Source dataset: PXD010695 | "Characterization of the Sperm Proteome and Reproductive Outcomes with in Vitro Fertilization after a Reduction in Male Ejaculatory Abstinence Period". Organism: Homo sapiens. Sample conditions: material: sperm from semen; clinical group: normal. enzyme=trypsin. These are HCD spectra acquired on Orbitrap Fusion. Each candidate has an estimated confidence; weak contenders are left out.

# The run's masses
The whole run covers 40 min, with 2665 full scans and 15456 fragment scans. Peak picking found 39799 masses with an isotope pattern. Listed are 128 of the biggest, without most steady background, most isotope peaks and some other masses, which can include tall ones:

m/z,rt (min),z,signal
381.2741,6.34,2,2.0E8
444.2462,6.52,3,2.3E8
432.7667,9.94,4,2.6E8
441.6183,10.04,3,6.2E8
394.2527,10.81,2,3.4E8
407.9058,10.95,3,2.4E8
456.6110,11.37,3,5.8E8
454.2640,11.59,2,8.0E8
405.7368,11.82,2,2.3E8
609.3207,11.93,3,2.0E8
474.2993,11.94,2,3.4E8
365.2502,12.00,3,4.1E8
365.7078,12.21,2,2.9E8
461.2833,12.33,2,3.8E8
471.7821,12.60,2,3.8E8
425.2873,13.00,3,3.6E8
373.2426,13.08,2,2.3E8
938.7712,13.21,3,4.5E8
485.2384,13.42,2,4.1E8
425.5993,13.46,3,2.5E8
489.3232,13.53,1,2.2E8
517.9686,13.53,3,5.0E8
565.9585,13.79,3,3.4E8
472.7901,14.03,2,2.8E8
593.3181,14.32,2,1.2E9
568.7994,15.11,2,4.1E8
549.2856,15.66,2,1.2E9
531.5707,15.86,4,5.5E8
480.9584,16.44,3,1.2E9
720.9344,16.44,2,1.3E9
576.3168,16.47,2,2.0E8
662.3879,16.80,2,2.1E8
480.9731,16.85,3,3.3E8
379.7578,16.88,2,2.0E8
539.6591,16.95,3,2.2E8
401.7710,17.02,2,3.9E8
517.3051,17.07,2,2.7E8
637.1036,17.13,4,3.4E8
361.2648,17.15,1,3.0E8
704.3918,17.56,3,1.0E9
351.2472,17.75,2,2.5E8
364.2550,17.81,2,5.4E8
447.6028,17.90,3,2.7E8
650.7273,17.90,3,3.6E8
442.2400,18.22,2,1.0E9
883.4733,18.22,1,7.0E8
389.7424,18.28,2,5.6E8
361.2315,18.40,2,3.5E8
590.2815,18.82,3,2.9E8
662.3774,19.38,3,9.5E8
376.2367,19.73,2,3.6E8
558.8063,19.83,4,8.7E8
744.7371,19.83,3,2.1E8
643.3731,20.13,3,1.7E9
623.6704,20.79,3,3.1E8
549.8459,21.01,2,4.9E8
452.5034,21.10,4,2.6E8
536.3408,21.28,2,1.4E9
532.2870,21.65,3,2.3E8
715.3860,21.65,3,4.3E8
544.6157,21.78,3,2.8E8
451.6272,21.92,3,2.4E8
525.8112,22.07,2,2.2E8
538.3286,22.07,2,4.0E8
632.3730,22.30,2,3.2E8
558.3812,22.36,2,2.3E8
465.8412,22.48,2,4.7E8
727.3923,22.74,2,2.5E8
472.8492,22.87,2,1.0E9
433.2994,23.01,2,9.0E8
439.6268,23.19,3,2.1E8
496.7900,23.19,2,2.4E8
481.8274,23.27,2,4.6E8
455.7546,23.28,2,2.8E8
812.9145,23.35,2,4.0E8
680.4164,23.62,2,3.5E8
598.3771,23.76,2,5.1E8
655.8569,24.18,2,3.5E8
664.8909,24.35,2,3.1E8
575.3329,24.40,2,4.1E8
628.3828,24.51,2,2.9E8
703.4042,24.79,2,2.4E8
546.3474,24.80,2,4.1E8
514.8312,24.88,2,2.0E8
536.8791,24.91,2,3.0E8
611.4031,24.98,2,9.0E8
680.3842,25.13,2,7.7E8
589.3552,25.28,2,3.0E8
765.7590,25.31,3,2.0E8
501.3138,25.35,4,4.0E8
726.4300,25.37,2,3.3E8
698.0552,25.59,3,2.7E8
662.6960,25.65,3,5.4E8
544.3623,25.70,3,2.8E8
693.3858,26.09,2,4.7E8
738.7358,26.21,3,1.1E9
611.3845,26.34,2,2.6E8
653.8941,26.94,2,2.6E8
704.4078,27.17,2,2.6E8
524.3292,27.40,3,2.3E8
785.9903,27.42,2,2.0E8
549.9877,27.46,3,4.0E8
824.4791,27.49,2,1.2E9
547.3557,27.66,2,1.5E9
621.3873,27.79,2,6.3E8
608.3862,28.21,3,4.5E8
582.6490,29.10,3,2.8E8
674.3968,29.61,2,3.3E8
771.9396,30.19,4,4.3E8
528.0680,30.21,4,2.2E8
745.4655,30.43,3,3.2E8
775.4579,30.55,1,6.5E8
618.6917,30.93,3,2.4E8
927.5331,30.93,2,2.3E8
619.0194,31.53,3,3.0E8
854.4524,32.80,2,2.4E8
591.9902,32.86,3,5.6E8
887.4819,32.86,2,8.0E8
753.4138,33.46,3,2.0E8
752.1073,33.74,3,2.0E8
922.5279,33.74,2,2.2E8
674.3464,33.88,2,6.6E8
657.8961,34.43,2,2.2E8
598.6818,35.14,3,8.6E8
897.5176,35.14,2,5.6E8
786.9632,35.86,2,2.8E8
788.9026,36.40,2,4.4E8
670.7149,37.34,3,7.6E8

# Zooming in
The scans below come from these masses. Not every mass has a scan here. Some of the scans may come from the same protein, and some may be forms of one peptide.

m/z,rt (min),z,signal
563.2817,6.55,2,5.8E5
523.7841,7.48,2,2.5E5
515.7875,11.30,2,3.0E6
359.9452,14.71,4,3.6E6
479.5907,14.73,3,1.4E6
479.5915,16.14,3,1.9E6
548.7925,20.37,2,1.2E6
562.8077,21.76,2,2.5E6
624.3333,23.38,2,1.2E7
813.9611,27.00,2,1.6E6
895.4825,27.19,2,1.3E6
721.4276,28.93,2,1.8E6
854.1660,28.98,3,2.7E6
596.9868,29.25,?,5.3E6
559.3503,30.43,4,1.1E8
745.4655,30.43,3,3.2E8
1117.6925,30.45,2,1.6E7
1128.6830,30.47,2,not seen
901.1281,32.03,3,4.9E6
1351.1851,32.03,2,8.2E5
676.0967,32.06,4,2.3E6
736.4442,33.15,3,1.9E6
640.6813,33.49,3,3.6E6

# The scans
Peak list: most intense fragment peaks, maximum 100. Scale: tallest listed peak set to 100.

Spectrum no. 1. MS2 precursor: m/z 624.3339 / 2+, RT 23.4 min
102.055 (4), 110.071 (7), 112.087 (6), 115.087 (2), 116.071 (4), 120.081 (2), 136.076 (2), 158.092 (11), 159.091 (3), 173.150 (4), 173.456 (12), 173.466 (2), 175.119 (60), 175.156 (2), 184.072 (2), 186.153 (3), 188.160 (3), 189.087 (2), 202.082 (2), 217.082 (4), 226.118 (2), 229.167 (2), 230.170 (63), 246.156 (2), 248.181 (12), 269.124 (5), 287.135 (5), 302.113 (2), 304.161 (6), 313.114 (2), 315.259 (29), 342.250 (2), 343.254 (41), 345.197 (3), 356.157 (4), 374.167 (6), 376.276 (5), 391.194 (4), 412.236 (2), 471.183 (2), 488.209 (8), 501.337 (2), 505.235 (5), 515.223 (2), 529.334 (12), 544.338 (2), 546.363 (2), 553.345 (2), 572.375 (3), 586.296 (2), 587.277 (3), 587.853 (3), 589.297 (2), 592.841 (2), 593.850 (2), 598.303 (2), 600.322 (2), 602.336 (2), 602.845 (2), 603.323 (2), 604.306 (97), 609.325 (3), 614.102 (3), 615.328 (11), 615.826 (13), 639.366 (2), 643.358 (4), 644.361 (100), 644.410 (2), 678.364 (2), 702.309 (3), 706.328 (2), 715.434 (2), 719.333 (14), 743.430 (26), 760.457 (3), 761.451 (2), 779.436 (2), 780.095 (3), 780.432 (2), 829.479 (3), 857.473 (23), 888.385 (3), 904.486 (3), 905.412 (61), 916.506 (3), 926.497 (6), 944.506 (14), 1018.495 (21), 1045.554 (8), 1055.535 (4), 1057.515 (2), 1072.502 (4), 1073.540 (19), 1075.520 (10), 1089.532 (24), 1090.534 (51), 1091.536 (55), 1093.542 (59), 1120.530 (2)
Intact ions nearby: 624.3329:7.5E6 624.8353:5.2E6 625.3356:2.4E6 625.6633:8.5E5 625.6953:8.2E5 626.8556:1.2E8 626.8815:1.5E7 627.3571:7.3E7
Peak assignments: y1 (175.119) | y2 (304.161) | y3 (391.194) | y4 (505.235) | y5 (604.306) | y6 (719.333) | y7 (905.412) | b1 (343.254) | b2 (529.334) | b3 (644.361) | b4 (743.430) | b5 (857.473) | b6 (944.506) | b7 (1073.540) | y1-NH3 (158.092) | y2-NH3 (287.135) | y3-NH3 (374.167) | y4-NH3 (488.209) | y5-H2O (586.296) | y5-NH3 (587.277) | y6-NH3 (702.309) | y7-NH3 (888.385) | b6-H2O (926.497) | b7-H2O (1055.535) | a1 (315.259) | a2 (501.337) | a4 (715.434) | a5 (829.479) | a6 (916.506) | a7 (1045.554) | prec-H2O++ (615.328) | prec-NH3++ (615.826) | internal NS-H2O (184.072) | internal SE-CO (189.087) | internal NS (202.082) | internal SE (217.082) | internal WD (302.113) | internal WDVN (515.223) | imm(E) (102.055) | imm(R-NH3) (112.087) | imm(W) (159.091) | intact tag (230.170)
Proposed sequence: (tmt)-IWDVNSER
Estimated probability: 0.99
Other candidates: n/a
Protein: Sperm-associated antigen 16 protein (SPAG16, Q8N0X2)

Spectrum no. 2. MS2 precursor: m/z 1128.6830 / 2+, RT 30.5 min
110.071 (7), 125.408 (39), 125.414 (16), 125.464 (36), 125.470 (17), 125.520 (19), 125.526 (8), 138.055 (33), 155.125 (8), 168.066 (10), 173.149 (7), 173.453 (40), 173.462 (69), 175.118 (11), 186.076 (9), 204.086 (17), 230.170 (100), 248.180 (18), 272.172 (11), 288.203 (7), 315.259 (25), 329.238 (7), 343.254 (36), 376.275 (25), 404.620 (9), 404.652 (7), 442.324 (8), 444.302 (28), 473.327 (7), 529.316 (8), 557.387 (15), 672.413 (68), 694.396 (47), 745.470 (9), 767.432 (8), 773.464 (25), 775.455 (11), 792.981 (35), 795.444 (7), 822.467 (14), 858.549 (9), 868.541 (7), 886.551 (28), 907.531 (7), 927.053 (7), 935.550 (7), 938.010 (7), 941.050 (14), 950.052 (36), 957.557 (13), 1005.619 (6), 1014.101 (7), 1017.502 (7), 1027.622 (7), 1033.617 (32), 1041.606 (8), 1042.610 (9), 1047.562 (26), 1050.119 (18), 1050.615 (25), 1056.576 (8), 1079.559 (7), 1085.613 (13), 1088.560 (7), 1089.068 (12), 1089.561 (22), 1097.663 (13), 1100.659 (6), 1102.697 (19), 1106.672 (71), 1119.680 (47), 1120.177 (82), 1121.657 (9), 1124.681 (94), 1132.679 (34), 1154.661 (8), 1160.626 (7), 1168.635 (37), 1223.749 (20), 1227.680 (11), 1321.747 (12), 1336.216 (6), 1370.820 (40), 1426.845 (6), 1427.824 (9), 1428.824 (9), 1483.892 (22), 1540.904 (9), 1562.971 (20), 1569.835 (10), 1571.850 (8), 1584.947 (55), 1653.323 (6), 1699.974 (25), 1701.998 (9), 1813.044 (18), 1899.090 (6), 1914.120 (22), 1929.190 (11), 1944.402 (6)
Peak assignments: none
Proposed sequence: not identified

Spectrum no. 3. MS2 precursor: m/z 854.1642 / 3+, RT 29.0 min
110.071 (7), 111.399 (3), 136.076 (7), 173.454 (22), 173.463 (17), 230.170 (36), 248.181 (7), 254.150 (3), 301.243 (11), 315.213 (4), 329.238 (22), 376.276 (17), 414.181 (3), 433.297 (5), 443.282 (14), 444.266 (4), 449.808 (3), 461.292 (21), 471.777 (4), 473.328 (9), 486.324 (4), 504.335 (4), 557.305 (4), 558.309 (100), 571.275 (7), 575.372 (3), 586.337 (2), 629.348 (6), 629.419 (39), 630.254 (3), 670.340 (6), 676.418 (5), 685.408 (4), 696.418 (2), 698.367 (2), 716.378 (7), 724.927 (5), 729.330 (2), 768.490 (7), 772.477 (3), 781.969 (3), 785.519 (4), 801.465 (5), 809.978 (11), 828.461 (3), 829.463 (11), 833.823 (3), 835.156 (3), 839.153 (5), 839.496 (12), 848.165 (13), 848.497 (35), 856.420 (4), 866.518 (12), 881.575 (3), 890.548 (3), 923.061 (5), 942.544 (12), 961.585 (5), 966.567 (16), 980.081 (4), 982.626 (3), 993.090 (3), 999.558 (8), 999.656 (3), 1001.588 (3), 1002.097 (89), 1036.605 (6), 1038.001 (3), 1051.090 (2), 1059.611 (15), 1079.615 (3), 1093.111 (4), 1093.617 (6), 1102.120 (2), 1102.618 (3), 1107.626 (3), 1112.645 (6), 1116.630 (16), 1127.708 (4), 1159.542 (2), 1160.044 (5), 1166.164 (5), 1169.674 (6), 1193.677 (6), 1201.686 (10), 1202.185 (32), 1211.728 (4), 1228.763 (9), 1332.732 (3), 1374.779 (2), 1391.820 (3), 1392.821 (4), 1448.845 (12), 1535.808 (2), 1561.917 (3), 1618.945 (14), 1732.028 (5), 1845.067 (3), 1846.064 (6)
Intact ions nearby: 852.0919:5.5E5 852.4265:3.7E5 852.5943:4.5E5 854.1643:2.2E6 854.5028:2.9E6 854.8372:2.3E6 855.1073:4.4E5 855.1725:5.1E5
Peak assignments: y1 (376.276) | y4 (629.419) | y4++ (315.213) | y5 (785.519) | y6++ (449.808) | y7 (999.656) | y8 (1127.708) | y9 (1228.763) | y10 (1391.820) | y10++ (696.418) | y11 (1448.845) | y11++ (724.927) | y12 (1561.917) | y13 (1618.945) | y13++ (809.978) | y14 (1732.028) | y14++ (866.518) | y15++ (923.061) | y17++ (1002.097) | y18++ (1059.611) | y19++ (1116.630) | b1 (329.238) | b2 (443.282) | b3 (558.309) | b4 (629.348) | b5 (716.378) | b6 (829.463) | b7 (942.544) | b8 (999.558) | b9 (1112.645) | b10 (1169.674) | b11 (1332.732) | b19++ (1093.111) | y5-NH3 (768.490) | y6-NH3 (881.575) | y7-NH3 (982.626) | y9-NH3 (1211.728) | y13-NH3++ (801.465) | y17-H2O++ (993.090) | y18-NH3++ (1051.090) | y19-H2O++ (1107.626) | b5-H2O (698.367) | a1 (301.243) | prec-H2O+++ (848.165) | prec-NH3+++ (848.497) | internal PGV (254.150) | imm(Y) (136.076) | intact tag (230.170) | b19++ iso1 (1093.617) | y10 iso1 (1392.821)
Proposed sequence: (tmt)-VNN(deam)ASLIGLGYTQTLRPGVK(tmt)
Estimated probability: 0.95
Other candidates: n/a
Protein: Non-selective voltage-gated ion channel VDAC3 (VDAC3, Q9Y277)

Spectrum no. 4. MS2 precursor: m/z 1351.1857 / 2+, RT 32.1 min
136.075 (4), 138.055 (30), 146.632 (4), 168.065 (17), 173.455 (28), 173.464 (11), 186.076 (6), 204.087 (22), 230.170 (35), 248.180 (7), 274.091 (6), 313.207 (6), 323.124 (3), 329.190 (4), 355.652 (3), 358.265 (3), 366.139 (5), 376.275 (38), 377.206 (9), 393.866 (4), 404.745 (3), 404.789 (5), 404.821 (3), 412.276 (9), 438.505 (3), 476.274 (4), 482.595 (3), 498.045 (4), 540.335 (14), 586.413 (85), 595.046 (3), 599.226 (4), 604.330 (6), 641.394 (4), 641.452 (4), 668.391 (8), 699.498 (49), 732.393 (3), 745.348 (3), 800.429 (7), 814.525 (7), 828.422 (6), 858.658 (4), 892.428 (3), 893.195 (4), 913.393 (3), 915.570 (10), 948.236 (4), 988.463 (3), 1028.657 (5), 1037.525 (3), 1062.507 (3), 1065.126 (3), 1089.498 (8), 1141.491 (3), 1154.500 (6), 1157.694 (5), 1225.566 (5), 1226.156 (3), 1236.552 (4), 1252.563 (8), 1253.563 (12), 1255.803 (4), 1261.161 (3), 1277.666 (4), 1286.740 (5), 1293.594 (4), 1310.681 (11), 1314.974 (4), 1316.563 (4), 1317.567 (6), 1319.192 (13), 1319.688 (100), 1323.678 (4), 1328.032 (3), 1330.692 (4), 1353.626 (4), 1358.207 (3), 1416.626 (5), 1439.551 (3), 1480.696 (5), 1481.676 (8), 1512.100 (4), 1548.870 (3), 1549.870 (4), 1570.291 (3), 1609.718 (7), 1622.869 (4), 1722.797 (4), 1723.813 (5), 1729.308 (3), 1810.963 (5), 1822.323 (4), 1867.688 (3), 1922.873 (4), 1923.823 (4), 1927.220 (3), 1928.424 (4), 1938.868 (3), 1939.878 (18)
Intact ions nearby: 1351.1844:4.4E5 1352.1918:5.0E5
Peak assignments: y1 (376.275) | y3 (586.413) | y4 (699.498) | y5 (814.525) | y6 (915.570) | y7 (1028.657) | y8 (1157.694) | y9 (1286.740) | y11 (1548.870) | b1 (377.206) | b2 (476.274) | b3 (604.330) | b4 (732.393) | b5 (892.428) | b8 (1316.563) | y1-H2O (358.265) | b2-CH4SO (412.276) | b3-CH4SO (540.335) | b4-CH4SO (668.391) | b5-CH4SO (828.422) | b7-CH4SO (1089.498) | b8-CH4SO (1252.563) | b11-CH4SO (1609.718) | b12-CH4SO (1722.797) | b14-CH4SO (1938.868) | prec-CH4SO++ (1319.192) | imm(Y) (136.075) | intact tag (230.170) | b8 iso1 (1317.567) | y11 iso1 (1549.870) | b12-CH4SO iso1 (1723.813)
Proposed sequence: (tmt)-M(ox)VQQC(cam)C(cam)TYVEEITDLPIK(tmt)
Estimated probability: 0.99
Other candidates: n/a
Protein: 26S proteasome non-ATPase regulatory subunit 12 (PSMD12, O00232)

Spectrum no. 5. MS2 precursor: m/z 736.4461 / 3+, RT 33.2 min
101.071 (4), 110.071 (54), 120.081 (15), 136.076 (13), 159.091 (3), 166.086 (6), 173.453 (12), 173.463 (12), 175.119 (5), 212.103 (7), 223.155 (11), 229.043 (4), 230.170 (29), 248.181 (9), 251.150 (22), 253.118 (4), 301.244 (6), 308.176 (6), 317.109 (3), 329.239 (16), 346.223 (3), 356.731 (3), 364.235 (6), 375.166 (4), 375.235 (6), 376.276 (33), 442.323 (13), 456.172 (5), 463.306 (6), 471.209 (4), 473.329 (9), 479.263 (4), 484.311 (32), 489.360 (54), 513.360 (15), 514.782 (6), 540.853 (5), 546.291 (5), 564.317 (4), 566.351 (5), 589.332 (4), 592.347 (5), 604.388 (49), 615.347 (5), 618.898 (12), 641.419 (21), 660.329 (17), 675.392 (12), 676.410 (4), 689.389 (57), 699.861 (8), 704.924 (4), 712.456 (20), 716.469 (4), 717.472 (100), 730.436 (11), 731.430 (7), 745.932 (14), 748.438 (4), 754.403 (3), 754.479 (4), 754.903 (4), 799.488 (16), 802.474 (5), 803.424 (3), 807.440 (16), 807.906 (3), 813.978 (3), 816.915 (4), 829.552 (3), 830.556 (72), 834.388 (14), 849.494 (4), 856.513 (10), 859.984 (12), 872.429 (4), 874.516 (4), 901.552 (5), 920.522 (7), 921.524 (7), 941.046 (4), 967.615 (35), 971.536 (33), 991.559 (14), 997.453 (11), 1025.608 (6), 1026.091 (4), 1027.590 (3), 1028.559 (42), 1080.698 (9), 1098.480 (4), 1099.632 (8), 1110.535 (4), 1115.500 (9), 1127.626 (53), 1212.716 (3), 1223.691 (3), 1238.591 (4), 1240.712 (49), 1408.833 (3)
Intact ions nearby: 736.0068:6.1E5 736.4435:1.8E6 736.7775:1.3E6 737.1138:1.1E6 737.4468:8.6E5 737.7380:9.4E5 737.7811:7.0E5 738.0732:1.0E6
Peak assignments: y1 (376.276) | y2 (489.360) | y3 (604.388) | y4 (717.472) | y5 (830.556) | y6 (967.615) | y6++ (484.311) | y7 (1080.698) | y7++ (540.853) | y9++ (618.898) | y10++ (676.410) | y11 (1408.833) | y11++ (704.924) | y12++ (748.438) | b1 (329.239) | b2 (442.323) | b3 (513.360) | b4 (641.419) | b5 (712.456) | b6 (799.488) | b7 (856.513) | b8 (971.536) | b9 (1028.559) | b10 (1127.626) | b11 (1240.712) | b12++ (689.389) | b13++ (745.932) | b14++ (802.474) | b15++ (859.984) | b11-NH3 (1223.691) | a1 (301.244) | a10 (1099.632) | a11 (1212.716) | prec-H2O+++ (730.436) | internal IH-CO (223.155) | internal IH (251.150) | internal SGN(deam)G (317.109) | internal IHL (364.235) | internal VIHL (463.306) | internal HLLD (479.263) | imm(Q) (101.071) | imm(H) (110.071) | intact tag (230.170)
Proposed sequence: (tmt)-VLAQASGN(deam)GVIHLLDLK(tmt)
Estimated probability: 0.99
Other candidates: n/a
Protein: Sperm-associated antigen 16 protein (SPAG16, Q8N0X2)

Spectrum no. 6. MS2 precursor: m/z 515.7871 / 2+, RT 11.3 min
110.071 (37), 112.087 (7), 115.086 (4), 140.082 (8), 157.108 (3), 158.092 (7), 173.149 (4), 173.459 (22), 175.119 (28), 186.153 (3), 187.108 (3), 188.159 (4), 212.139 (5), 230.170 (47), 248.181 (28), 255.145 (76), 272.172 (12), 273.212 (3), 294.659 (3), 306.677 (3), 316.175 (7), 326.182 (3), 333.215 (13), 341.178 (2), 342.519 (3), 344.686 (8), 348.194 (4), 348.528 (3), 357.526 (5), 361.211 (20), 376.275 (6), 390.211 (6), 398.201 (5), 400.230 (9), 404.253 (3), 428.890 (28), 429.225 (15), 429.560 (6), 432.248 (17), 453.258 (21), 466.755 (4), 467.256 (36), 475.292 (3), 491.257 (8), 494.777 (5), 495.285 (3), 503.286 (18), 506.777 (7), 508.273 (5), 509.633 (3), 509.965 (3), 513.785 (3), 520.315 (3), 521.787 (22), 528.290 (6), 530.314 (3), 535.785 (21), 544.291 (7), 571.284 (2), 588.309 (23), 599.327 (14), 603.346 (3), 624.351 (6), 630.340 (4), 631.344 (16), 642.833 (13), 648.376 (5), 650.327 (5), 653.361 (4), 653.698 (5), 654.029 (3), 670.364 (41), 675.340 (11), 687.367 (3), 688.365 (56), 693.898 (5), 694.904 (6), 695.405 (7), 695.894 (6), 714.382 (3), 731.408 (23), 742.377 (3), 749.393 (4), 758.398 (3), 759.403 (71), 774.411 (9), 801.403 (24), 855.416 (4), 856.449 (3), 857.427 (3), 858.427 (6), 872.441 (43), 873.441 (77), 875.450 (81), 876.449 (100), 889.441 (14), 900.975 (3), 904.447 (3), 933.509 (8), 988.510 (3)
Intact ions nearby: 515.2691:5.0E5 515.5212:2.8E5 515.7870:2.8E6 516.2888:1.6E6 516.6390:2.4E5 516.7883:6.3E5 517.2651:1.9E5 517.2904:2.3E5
Peak assignments: y1 (175.119) | y2 (272.172) | y4 (400.230) | y5 (528.290) | y6 (599.327) | y7 (670.364) | b1 (361.211) | b2 (432.248) | b3 (503.286) | b4 (631.344) | b5 (688.365) | b6 (759.403) | b7 (856.449) | y1-H2O (157.108) | y1-NH3 (158.092) | y2-NH3 (255.145) | y3-NH3 (326.182) | b6-NH3 (742.377) | a1 (333.215) | a2 (404.253) | a3 (475.292) | a4 (603.346) | a6 (731.408) | prec-H2O++ (506.777) | imm(R-NH3) (112.087) | intact tag (230.170)
Proposed sequence: (tmt)-MAAQGAPR
Estimated probability: 0.99
Other candidates: n/a
Protein: Phosphoethanolamine/phosphocholine phosphatase (PHOSPHO1, Q8TCT1)

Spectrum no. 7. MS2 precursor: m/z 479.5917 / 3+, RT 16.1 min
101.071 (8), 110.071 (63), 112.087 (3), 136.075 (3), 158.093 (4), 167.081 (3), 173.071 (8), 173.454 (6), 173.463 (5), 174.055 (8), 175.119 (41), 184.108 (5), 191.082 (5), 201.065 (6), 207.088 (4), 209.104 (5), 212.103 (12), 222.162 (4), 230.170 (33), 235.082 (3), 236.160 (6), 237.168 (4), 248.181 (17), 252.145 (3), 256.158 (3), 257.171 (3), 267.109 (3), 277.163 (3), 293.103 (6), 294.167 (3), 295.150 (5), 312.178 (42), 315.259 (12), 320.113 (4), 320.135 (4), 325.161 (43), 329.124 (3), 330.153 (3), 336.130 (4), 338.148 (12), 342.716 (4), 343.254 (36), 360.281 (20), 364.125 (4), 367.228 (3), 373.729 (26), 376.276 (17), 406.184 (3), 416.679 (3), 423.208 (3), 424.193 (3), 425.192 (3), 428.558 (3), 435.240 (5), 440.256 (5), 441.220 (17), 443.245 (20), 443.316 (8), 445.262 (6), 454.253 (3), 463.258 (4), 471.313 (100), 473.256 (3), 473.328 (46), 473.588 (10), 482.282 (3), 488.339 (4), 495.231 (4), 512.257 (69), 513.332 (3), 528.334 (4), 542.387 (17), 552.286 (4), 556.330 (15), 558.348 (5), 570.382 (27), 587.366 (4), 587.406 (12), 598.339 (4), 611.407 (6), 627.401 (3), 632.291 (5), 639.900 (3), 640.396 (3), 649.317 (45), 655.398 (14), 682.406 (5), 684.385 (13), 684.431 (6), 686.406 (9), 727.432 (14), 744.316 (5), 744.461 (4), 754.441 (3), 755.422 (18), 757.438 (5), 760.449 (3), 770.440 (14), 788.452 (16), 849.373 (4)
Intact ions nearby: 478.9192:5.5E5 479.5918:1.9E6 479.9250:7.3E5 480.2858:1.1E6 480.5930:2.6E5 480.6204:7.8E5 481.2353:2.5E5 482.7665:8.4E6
Peak assignments: y1 (175.119) | y2 (312.178) | y3 (441.220) | y4 (512.257) | y5 (649.317) | y5++ (325.161) | b1 (343.254) | b2 (471.313) | b3 (570.382) | b4 (788.452) | b5++ (463.258) | y1-NH3 (158.093) | y2-H2O (294.167) | y2-NH3 (295.150) | y3-H2O (423.208) | y3-NH3 (424.193) | y4-NH3 (495.231) | y5-NH3 (632.291) | y6-H2O (849.373) | y6-H2O++ (425.192) | b4-H2O (770.440) | b5-H2O++ (454.253) | a1 (315.259) | a2 (443.316) | a3 (542.387) | prec-H2O+++ (473.588) | internal HA (209.104) | internal EH (267.109) | internal HAE-H2O (320.135) | internal HAE (338.148) | imm(Q) (101.071) | imm(H) (110.071) | imm(R-NH3) (112.087) | intact tag (230.170)
Proposed sequence: (tmt)-IQVW(diox)HAEHR
Estimated probability: 0.90
Other candidates: n/a
Protein: Ezrin (EZR, P15311)

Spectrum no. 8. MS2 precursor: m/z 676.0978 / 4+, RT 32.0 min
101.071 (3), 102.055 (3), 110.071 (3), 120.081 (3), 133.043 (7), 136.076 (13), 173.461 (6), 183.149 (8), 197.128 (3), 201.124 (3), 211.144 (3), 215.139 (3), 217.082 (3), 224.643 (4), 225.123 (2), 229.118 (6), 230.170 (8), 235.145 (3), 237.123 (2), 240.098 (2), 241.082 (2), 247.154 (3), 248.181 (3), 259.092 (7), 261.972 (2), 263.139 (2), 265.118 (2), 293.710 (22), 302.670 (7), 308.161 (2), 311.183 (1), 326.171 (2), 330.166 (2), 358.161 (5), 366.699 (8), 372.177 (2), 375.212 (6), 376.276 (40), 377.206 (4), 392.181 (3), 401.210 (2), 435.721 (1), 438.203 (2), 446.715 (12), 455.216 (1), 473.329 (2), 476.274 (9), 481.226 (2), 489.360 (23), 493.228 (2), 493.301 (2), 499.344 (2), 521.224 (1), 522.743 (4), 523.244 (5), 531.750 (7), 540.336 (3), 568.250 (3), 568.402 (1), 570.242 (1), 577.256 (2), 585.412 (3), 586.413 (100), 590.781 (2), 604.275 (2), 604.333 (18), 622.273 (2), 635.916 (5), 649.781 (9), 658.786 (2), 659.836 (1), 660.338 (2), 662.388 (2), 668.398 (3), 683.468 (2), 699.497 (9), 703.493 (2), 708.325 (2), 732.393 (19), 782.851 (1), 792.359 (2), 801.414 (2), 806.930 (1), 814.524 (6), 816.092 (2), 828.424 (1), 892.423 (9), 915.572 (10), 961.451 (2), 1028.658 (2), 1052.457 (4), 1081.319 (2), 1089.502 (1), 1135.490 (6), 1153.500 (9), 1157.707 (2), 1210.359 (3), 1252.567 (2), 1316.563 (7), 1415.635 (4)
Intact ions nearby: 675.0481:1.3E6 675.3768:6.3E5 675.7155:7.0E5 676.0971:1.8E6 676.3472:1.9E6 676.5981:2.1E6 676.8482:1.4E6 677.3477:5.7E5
The same neutral mass as scan 4, at another charge and at about the same time. Shared peaks include scan 4's b8, y1, y3, y4, y5, y6, y7 and y8.
Peak assignments: y1 (376.276) | y2 (489.360) | y3 (586.413) | y3++ (293.710) | y4 (699.497) | y5 (814.524) | y6 (915.572) | y7 (1028.658) | y8 (1157.707) | b1 (377.206) | b2 (476.274) | b3 (604.333) | b4 (732.393) | b5 (892.423) | b6 (1052.457) | b7 (1153.500) | b8 (1316.563) | b9 (1415.635) | y3-H2O (568.402) | b3-CH4SO (540.336) | b4-CH4SO (668.398) | b5-CH4SO (828.424) | b7-CH4SO (1089.502) | b7-H2O (1135.490) | b8-CH4SO (1252.567) | internal LP-CO (183.149) | internal IT-H2O (197.128) | internal VE-CO (201.124) | internal LP (211.144) | internal IT (215.139) | internal TD (217.082) | internal VE (229.118) | internal YV-CO (235.145) | internal TY-CO (237.123) | internal EE-H2O (241.082) | internal EE (259.092) | internal YV (263.139) | internal TY (265.118) | internal DLP (326.171) | internal ITD (330.166) | internal VEE (358.161) | internal EEI (372.177) | internal YVE (392.181) | internal TYVE (493.228) | internal YVEE (521.224) | imm(Q) (101.071) | imm(E) (102.055) | imm(C(cam)) (133.043) | imm(Y) (136.076) | intact tag (230.170)
Proposed sequence: (tmt)-M(ox)VQQC(cam)C(cam)TYVEEITDLPIK(tmt)
Estimated probability: 0.99
Other candidates: n/a
Protein: 26S proteasome non-ATPase regulatory subunit 12 (PSMD12, O00232)

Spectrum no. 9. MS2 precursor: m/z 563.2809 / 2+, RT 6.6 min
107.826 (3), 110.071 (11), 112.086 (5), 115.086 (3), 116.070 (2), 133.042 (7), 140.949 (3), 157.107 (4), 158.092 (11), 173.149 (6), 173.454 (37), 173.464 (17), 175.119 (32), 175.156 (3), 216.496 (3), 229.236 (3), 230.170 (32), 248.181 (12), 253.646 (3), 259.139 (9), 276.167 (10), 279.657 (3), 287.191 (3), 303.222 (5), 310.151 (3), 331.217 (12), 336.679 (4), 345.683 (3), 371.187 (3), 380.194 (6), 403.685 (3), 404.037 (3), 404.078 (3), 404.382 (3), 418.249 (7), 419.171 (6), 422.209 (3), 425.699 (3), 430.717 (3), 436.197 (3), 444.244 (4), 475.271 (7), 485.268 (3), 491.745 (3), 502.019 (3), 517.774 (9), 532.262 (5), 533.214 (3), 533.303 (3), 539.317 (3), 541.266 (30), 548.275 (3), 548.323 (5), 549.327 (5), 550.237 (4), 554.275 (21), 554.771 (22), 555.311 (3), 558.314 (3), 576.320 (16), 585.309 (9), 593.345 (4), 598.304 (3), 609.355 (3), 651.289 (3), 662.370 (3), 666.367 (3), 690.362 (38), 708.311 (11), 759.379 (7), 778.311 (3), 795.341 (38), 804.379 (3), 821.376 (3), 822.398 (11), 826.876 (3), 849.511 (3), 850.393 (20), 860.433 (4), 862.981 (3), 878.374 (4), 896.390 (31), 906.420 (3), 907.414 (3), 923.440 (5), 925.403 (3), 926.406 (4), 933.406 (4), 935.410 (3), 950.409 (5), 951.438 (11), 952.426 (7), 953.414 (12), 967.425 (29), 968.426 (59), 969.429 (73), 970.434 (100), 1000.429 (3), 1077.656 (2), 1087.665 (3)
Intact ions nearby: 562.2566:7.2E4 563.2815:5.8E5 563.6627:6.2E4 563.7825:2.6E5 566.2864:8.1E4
Peak assignments: y1 (175.119) | y5 (548.275) | y6 (708.311) | y7 (795.341) | b1 (331.217) | b2 (418.249) | b7 (951.438) | y1-H2O (157.107) | y1-NH3 (158.092) | y7-NH3 (778.311) | a1 (303.222) | a7 (923.440) | prec-H2O++ (554.275) | prec-NH3++ (554.771) | imm(R-NH3) (112.086) | imm(C(cam)) (133.042) | intact tag (230.170)
Proposed sequence: (tmt)-TSC(cam)STGQR
Estimated probability: 0.40
Other candidates: other (prob. 0.60)
Protein: Cadherin EGF LAG seven-pass G-type receptor 3 (CELSR3, Q9NYQ7), if the peptide is right

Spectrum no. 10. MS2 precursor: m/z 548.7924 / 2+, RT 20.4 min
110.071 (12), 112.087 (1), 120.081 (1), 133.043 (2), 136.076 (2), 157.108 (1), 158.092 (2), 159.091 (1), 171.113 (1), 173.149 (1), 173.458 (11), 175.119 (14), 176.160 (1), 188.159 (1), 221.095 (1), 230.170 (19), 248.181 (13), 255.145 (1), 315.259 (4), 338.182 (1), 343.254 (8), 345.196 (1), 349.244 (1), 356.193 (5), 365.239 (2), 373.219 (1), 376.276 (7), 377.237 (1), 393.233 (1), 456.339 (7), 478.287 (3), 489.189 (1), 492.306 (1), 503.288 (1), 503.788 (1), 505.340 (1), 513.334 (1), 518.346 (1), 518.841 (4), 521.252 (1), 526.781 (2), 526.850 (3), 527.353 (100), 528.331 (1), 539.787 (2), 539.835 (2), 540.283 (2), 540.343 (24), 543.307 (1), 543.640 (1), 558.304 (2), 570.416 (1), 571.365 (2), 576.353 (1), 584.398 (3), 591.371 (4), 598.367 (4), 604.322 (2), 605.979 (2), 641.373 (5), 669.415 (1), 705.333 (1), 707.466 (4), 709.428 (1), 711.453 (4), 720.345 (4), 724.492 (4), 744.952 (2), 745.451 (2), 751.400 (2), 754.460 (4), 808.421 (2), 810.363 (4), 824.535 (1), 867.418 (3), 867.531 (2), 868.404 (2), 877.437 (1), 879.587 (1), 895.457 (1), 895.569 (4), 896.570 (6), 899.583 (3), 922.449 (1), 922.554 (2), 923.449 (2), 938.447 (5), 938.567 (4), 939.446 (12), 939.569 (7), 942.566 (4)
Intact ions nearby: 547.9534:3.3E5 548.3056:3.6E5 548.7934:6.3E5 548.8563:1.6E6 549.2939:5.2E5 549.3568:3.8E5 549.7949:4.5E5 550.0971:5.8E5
Peak assignments: y1 (175.119) | y6 (720.345) | b1 (377.237) | b2 (478.287) | b3 (591.371) | b4 (751.400) | b5 (808.421) | y1-H2O (157.108) | y1-NH3 (158.092) | y4-NH3 (489.189) | a1 (349.244) | prec-H2O++ (539.787) | prec-NH3++ (540.283) | imm(R-NH3) (112.087) | imm(F) (120.081) | imm(C(cam)) (133.043) | intact tag (230.170)
Proposed sequence: (tmt)-FTIC(cam)GNR
Estimated probability: 0.90
Other candidates: n/a
Protein: Transmembrane anterior posterior transformation protein 1 homolog (TAPT1, Q6NXT6)

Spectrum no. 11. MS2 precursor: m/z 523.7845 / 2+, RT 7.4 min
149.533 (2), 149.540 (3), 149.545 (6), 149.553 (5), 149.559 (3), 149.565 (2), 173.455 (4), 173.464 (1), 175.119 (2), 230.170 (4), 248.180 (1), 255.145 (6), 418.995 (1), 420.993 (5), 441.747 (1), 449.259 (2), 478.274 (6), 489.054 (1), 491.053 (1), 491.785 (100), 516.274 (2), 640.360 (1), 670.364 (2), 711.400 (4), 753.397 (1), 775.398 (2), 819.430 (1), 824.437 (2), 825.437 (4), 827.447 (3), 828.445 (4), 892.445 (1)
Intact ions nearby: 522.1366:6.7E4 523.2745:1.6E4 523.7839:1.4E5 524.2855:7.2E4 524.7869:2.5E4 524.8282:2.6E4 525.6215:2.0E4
Against scan 6, the neutral mass is about 15.99 Da heavier. The peaks in common include that scan's y1 and y7. Shifted by that mass: that scan's b6 to 775.398.
Peak assignments: y1 (175.119) | y7 (670.364) | b6 (775.398) | y2-NH3 (255.145) | b5-CH4SO (640.360) | b6-CH4SO (711.400) | prec-CH4SO++ (491.785) | intact tag (230.170)
Proposed sequence: (tmt)-M(ox)AAQGAPR
Estimated probability: 0.90
Other candidates: n/a
Protein: Phosphoethanolamine/phosphocholine phosphatase (PHOSPHO1, Q8TCT1)

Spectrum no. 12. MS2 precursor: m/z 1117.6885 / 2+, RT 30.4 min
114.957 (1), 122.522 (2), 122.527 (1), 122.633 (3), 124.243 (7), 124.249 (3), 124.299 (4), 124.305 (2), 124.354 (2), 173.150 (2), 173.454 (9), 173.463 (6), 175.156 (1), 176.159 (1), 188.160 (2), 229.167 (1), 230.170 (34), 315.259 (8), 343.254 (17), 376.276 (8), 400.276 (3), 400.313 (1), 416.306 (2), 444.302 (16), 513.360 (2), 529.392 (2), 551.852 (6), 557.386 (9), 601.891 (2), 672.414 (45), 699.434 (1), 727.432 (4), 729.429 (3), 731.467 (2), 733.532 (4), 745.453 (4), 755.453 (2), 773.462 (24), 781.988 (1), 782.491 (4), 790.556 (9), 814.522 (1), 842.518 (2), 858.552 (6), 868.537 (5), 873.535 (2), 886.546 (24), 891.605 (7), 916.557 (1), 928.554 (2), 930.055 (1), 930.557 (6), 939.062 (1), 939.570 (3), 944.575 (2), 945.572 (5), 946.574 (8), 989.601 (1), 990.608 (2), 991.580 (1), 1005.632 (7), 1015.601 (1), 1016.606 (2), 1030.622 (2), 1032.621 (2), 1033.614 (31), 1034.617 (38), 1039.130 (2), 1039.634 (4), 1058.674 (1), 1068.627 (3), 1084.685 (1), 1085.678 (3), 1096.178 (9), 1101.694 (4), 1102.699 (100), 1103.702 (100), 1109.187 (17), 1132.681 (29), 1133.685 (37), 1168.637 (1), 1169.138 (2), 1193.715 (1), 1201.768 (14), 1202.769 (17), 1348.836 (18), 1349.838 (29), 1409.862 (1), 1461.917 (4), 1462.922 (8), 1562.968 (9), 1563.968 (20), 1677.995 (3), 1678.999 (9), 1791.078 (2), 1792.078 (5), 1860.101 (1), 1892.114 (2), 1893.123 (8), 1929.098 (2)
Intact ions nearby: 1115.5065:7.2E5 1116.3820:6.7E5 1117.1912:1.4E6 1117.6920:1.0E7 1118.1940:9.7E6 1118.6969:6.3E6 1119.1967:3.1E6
Peak assignments: y1 (376.276) | y2 (733.532) | y3 (790.556) | y4 (891.605) | y6 (1102.699) | y7 (1201.768) | y8 (1348.836) | y9 (1461.917) | y9++ (731.467) | y10 (1562.968) | y10++ (781.988) | y11 (1677.995) | y12 (1791.078) | y13 (1892.114) | y13++ (946.574) | b1 (343.254) | b2 (444.302) | b3 (557.386) | b4 (672.414) | b5 (773.462) | b6 (886.546) | b7 (1033.614) | b8 (1132.681) | b13++ (930.055) | y6-H2O (1084.685) | y6-NH3 (1085.678) | b5-H2O (755.453) | b6-H2O (868.537) | b7-H2O (1015.601) | a1 (315.259) | a2 (416.306) | a3 (529.392) | a6 (858.552) | prec-NH3++ (1109.187) | internal PNTGK(tmt) (727.432) | intact tag (230.170) | b7-H2O iso1 (1016.606) | b7 iso1 (1034.617) | y6 iso1 (1103.702) | b8 iso1 (1133.685) | y7 iso1 (1202.769) | y8 iso1 (1349.838)
Proposed sequence: (tmt)-LTLDTIFVPNTGK(tmt)K(tmt)
Estimated probability: 0.99
Other candidates: n/a
Protein: Non-selective voltage-gated ion channel VDAC3 (VDAC3, Q9Y277)

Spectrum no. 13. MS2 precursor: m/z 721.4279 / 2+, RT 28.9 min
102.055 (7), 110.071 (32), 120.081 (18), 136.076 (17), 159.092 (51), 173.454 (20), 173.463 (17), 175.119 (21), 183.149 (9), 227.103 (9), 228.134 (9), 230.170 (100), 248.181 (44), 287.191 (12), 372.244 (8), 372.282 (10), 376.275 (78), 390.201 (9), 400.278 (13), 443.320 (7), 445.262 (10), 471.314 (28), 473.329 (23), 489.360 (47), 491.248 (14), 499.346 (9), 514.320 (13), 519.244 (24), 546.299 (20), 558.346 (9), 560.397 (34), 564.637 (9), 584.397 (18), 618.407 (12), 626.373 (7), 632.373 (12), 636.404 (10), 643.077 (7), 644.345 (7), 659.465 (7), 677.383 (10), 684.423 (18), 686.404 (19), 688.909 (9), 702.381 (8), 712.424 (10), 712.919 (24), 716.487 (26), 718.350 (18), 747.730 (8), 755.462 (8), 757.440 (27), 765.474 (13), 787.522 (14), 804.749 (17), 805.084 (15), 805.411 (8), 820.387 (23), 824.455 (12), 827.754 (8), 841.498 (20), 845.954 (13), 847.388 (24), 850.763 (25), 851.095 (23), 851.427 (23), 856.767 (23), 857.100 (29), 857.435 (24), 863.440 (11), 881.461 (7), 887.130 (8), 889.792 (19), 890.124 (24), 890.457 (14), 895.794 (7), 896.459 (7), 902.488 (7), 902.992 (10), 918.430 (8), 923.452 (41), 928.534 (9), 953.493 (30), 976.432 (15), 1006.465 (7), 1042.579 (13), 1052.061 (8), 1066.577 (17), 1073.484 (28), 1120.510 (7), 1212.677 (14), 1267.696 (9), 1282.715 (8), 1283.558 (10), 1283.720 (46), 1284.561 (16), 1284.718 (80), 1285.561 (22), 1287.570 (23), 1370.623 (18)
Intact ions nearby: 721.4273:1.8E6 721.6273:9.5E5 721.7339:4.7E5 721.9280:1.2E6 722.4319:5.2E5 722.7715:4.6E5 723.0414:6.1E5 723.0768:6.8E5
Peak assignments: y1 (376.275) | y2 (489.360) | y3 (618.407) | y4 (765.474) | y5 (928.534) | y6 (1042.579) | b1 (287.191) | b2 (400.278) | b3 (514.320) | b4 (677.383) | b5 (824.455) | b6 (953.493) | b7 (1066.577) | a2 (372.282) | prec-H2O++ (712.424) | prec-NH3++ (712.919) | imm(E) (102.055) | imm(F) (120.081) | imm(Y) (136.076) | intact tag (230.170)
Proposed sequence: (tmt)-GINYFEIK(tmt)
Estimated probability: 0.99
Other candidates: n/a
Protein: Ezrin (EZR, P15311)

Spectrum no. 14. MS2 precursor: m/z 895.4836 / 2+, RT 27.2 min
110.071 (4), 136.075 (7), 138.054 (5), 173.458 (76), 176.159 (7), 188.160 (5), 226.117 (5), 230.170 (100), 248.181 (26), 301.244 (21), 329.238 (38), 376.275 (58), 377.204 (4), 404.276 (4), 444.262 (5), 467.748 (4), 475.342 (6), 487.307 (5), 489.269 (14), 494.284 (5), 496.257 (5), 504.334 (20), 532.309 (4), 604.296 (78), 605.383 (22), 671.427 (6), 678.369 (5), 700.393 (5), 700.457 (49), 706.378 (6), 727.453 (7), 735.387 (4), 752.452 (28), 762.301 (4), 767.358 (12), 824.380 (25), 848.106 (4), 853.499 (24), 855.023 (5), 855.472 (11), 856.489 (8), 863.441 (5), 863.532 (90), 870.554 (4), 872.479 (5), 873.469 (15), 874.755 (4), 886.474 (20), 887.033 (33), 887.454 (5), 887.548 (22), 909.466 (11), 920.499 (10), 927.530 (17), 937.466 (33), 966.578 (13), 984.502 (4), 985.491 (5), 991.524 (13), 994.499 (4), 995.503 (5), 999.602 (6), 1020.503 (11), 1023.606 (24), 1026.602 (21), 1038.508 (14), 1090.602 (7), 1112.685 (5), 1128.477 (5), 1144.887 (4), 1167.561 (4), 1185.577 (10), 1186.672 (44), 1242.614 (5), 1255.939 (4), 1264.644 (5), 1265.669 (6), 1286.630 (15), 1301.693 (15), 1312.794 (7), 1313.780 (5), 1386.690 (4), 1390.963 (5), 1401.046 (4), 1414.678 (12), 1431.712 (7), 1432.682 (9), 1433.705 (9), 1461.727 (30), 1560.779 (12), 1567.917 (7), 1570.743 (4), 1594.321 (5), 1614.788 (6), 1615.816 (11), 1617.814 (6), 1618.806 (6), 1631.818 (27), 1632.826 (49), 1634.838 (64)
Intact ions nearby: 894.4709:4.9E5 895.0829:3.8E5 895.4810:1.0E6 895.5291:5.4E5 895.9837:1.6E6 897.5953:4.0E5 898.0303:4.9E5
Peak assignments: y1 (376.275) | y2 (504.334) | y3 (605.383) | y4 (752.452) | y5 (853.499) | y6 (966.578) | y7 (1023.606) | y8 (1186.672) | y9 (1301.693) | y10 (1461.727) | b1 (329.238) | b2 (489.269) | b3 (604.296) | b4 (767.358) | b5 (824.380) | b6 (937.466) | b7 (1038.508) | b8 (1185.577) | b9 (1286.630) | b10 (1414.678) | y2-NH3 (487.307) | b7-H2O (1020.503) | b8-H2O (1167.561) | a1 (301.244) | a6 (909.466) | a10 (1386.690) | prec-H2O++ (886.474) | imm(Y) (136.075) | intact tag (230.170)
Proposed sequence: (tmt)-VC(cam)N(deam)YGLTFTQK(tmt)
Estimated probability: 0.99
Other candidates: n/a
Protein: Non-selective voltage-gated ion channel VDAC3 (VDAC3, Q9Y277)

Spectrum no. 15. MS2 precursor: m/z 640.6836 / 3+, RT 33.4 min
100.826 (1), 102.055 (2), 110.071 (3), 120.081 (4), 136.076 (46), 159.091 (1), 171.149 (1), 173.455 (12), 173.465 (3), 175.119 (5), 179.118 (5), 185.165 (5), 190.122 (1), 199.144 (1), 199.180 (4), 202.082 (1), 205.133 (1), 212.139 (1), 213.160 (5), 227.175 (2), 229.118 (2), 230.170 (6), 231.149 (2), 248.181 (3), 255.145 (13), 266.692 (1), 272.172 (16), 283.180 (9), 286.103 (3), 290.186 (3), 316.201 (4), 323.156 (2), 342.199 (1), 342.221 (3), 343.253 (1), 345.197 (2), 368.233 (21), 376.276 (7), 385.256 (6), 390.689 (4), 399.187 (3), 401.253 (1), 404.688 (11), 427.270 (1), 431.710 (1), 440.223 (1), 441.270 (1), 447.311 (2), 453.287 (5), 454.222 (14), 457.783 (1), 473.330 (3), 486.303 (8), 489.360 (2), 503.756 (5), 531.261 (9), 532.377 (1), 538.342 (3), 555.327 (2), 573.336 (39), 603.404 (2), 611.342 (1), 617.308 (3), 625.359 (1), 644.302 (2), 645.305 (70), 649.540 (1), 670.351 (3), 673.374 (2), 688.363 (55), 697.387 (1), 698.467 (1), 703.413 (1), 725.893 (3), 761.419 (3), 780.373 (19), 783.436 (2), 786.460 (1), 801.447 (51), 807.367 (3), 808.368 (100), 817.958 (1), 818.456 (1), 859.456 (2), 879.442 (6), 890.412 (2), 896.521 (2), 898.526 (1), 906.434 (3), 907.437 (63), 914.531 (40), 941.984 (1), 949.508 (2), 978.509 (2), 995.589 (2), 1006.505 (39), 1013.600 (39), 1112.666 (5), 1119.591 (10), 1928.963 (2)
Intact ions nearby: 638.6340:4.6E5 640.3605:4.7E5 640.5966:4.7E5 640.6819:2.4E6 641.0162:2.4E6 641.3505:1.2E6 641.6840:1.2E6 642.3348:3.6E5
Peak assignments: y1 (175.119) | y2 (272.172) | y3 (385.256) | y4 (486.303) | y5 (573.336) | y6 (688.363) | y7 (801.447) | y8 (914.531) | y9 (1013.600) | y10 (1112.666) | b1 (345.197) | b3 (531.261) | b4 (645.305) | b5 (808.368) | b6 (907.437) | b7 (1006.505) | b8 (1119.591) | y2-NH3 (255.145) | y3-NH3 (368.233) | y5-H2O (555.327) | y6-H2O (670.351) | y7-H2O (783.436) | y8-H2O (896.521) | y9-H2O (995.589) | b6-NH3 (890.412) | a4 (617.308) | a5 (780.373) | a6 (879.442) | a7 (978.509) | internal VV-CO (171.149) | internal VL-CO (185.165) | internal VV (199.144) | internal LL-CO (199.180) | internal VL (213.160) | internal LL (227.175) | internal LD (229.118) | internal VLLD (441.270) | imm(E) (102.055) | imm(Y) (136.076) | intact tag (230.170)
Proposed sequence: (tmt)-DGENYVVLLDSTLPR
Estimated probability: 0.99
Other candidates: n/a
Protein: BOS complex subunit NOMO1 (NOMO1, Q15155) (or a close relative)

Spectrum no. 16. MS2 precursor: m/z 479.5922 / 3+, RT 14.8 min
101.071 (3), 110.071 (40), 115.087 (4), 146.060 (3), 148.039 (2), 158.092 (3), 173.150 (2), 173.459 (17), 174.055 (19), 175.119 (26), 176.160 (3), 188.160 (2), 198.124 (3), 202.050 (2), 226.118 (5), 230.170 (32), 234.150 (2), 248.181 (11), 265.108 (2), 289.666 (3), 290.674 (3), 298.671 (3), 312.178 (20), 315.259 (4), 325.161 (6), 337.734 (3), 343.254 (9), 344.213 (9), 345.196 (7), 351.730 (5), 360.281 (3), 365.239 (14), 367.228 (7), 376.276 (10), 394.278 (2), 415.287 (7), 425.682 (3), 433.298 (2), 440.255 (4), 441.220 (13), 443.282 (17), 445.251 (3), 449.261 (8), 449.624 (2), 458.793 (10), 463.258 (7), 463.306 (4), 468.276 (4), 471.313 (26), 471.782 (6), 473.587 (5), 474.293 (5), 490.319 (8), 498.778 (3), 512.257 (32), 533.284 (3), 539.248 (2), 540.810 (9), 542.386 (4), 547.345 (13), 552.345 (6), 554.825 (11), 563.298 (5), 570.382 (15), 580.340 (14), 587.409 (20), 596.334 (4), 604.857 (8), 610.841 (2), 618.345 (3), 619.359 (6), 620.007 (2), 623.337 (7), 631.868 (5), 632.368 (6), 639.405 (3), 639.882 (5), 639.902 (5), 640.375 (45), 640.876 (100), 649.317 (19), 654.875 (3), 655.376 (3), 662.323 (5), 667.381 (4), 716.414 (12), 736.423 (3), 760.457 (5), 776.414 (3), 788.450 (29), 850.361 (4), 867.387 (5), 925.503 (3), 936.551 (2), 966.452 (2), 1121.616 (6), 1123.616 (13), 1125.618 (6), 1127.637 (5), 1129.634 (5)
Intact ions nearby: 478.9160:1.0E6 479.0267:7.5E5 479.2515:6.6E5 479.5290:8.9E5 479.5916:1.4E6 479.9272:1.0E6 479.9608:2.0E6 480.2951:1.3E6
Same precursor as scan 7. Shared peaks include that scan's b4, b5++, y1, y2, y3, y4, y5 and y5++.
Peak assignments: y1 (175.119) | y2 (312.178) | y3 (441.220) | y4 (512.257) | y5 (649.317) | y5++ (325.161) | y6 (867.387) | y7 (966.452) | b1 (343.254) | b2 (471.313) | b3 (570.382) | b4 (788.450) | b5 (925.503) | b5++ (463.258) | b6++ (498.778) | b7++ (563.298) | y1-NH3 (158.092) | y6-NH3 (850.361) | y6-NH3++ (425.682) | y8-NH3++ (539.248) | a1 (315.259) | a3 (542.386) | a4 (760.457) | prec-H2O+++ (473.587) | imm(Q) (101.071) | imm(H) (110.071) | intact tag (230.170)
Proposed sequence: (tmt)-IQVW(diox)HAEHR
Estimated probability: 0.90
Other candidates: n/a
Protein: Ezrin (EZR, P15311)

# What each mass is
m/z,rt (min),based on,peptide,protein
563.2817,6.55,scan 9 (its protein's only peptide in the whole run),(tmt)-TSC(cam)STGQR (only a guess),"CELSR3, if the peptide is right (rests on one peptide)"
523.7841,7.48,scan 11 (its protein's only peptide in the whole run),(tmt)-M(ox)AAQGAPR,PHOSPHO1 (rests on one peptide)
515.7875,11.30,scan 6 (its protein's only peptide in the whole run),(tmt)-MAAQGAPR,PHOSPHO1 (rests on one peptide)
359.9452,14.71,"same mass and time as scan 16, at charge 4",(tmt)-IQVW(diox)HAEHR,EZR
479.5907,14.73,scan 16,(tmt)-IQVW(diox)HAEHR,EZR
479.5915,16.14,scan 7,(tmt)-IQVW(diox)HAEHR,EZR
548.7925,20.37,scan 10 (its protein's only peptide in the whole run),(tmt)-FTIC(cam)GNR,TAPT1 (rests on one peptide)
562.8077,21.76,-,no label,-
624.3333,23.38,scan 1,(tmt)-IWDVNSER,SPAG16
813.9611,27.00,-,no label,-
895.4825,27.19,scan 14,(tmt)-VC(cam)N(deam)YGLTFTQK(tmt),VDAC3
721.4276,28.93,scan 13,(tmt)-GINYFEIK(tmt),EZR
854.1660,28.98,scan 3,(tmt)-VNN(deam)ASLIGLGYTQTLRPGVK(tmt),VDAC3
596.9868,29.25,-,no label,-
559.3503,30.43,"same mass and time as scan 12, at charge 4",(tmt)-LTLDTIFVPNTGK(tmt)K(tmt),VDAC3
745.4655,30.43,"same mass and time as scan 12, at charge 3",(tmt)-LTLDTIFVPNTGK(tmt)K(tmt),VDAC3
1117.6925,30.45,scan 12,(tmt)-LTLDTIFVPNTGK(tmt)K(tmt),VDAC3
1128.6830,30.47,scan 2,no label,-
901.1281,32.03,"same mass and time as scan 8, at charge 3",(tmt)-M(ox)VQQC(cam)C(cam)TYVEEITDLPIK(tmt),PSMD12
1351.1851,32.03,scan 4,(tmt)-M(ox)VQQC(cam)C(cam)TYVEEITDLPIK(tmt),PSMD12
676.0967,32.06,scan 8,(tmt)-M(ox)VQQC(cam)C(cam)TYVEEITDLPIK(tmt),PSMD12
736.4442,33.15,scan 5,(tmt)-VLAQASGN(deam)GVIHLLDLK(tmt),SPAG16
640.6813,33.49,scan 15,(tmt)-DGENYVVLLDSTLPR,NOMO1 (or a close relative)

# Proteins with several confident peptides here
- Scans 1 and 5: 2 peptides of Sperm-associated antigen 16 protein (SPAG16, Q8N0X2). These scans cover residues 462-469 and 576-592 of its 631 residues.
- Scans 3, 12 and 14: 3 peptides of Non-selective voltage-gated ion channel VDAC3 (VDAC3, Q9Y277). These scans cover residues 64-74, 97-110 and 237-256 of its 283 residues.
- Scans 7, 13 and 16: 2 peptides of Ezrin (EZR, P15311). These scans cover residues 172-180 and 202-209 of its 586 residues.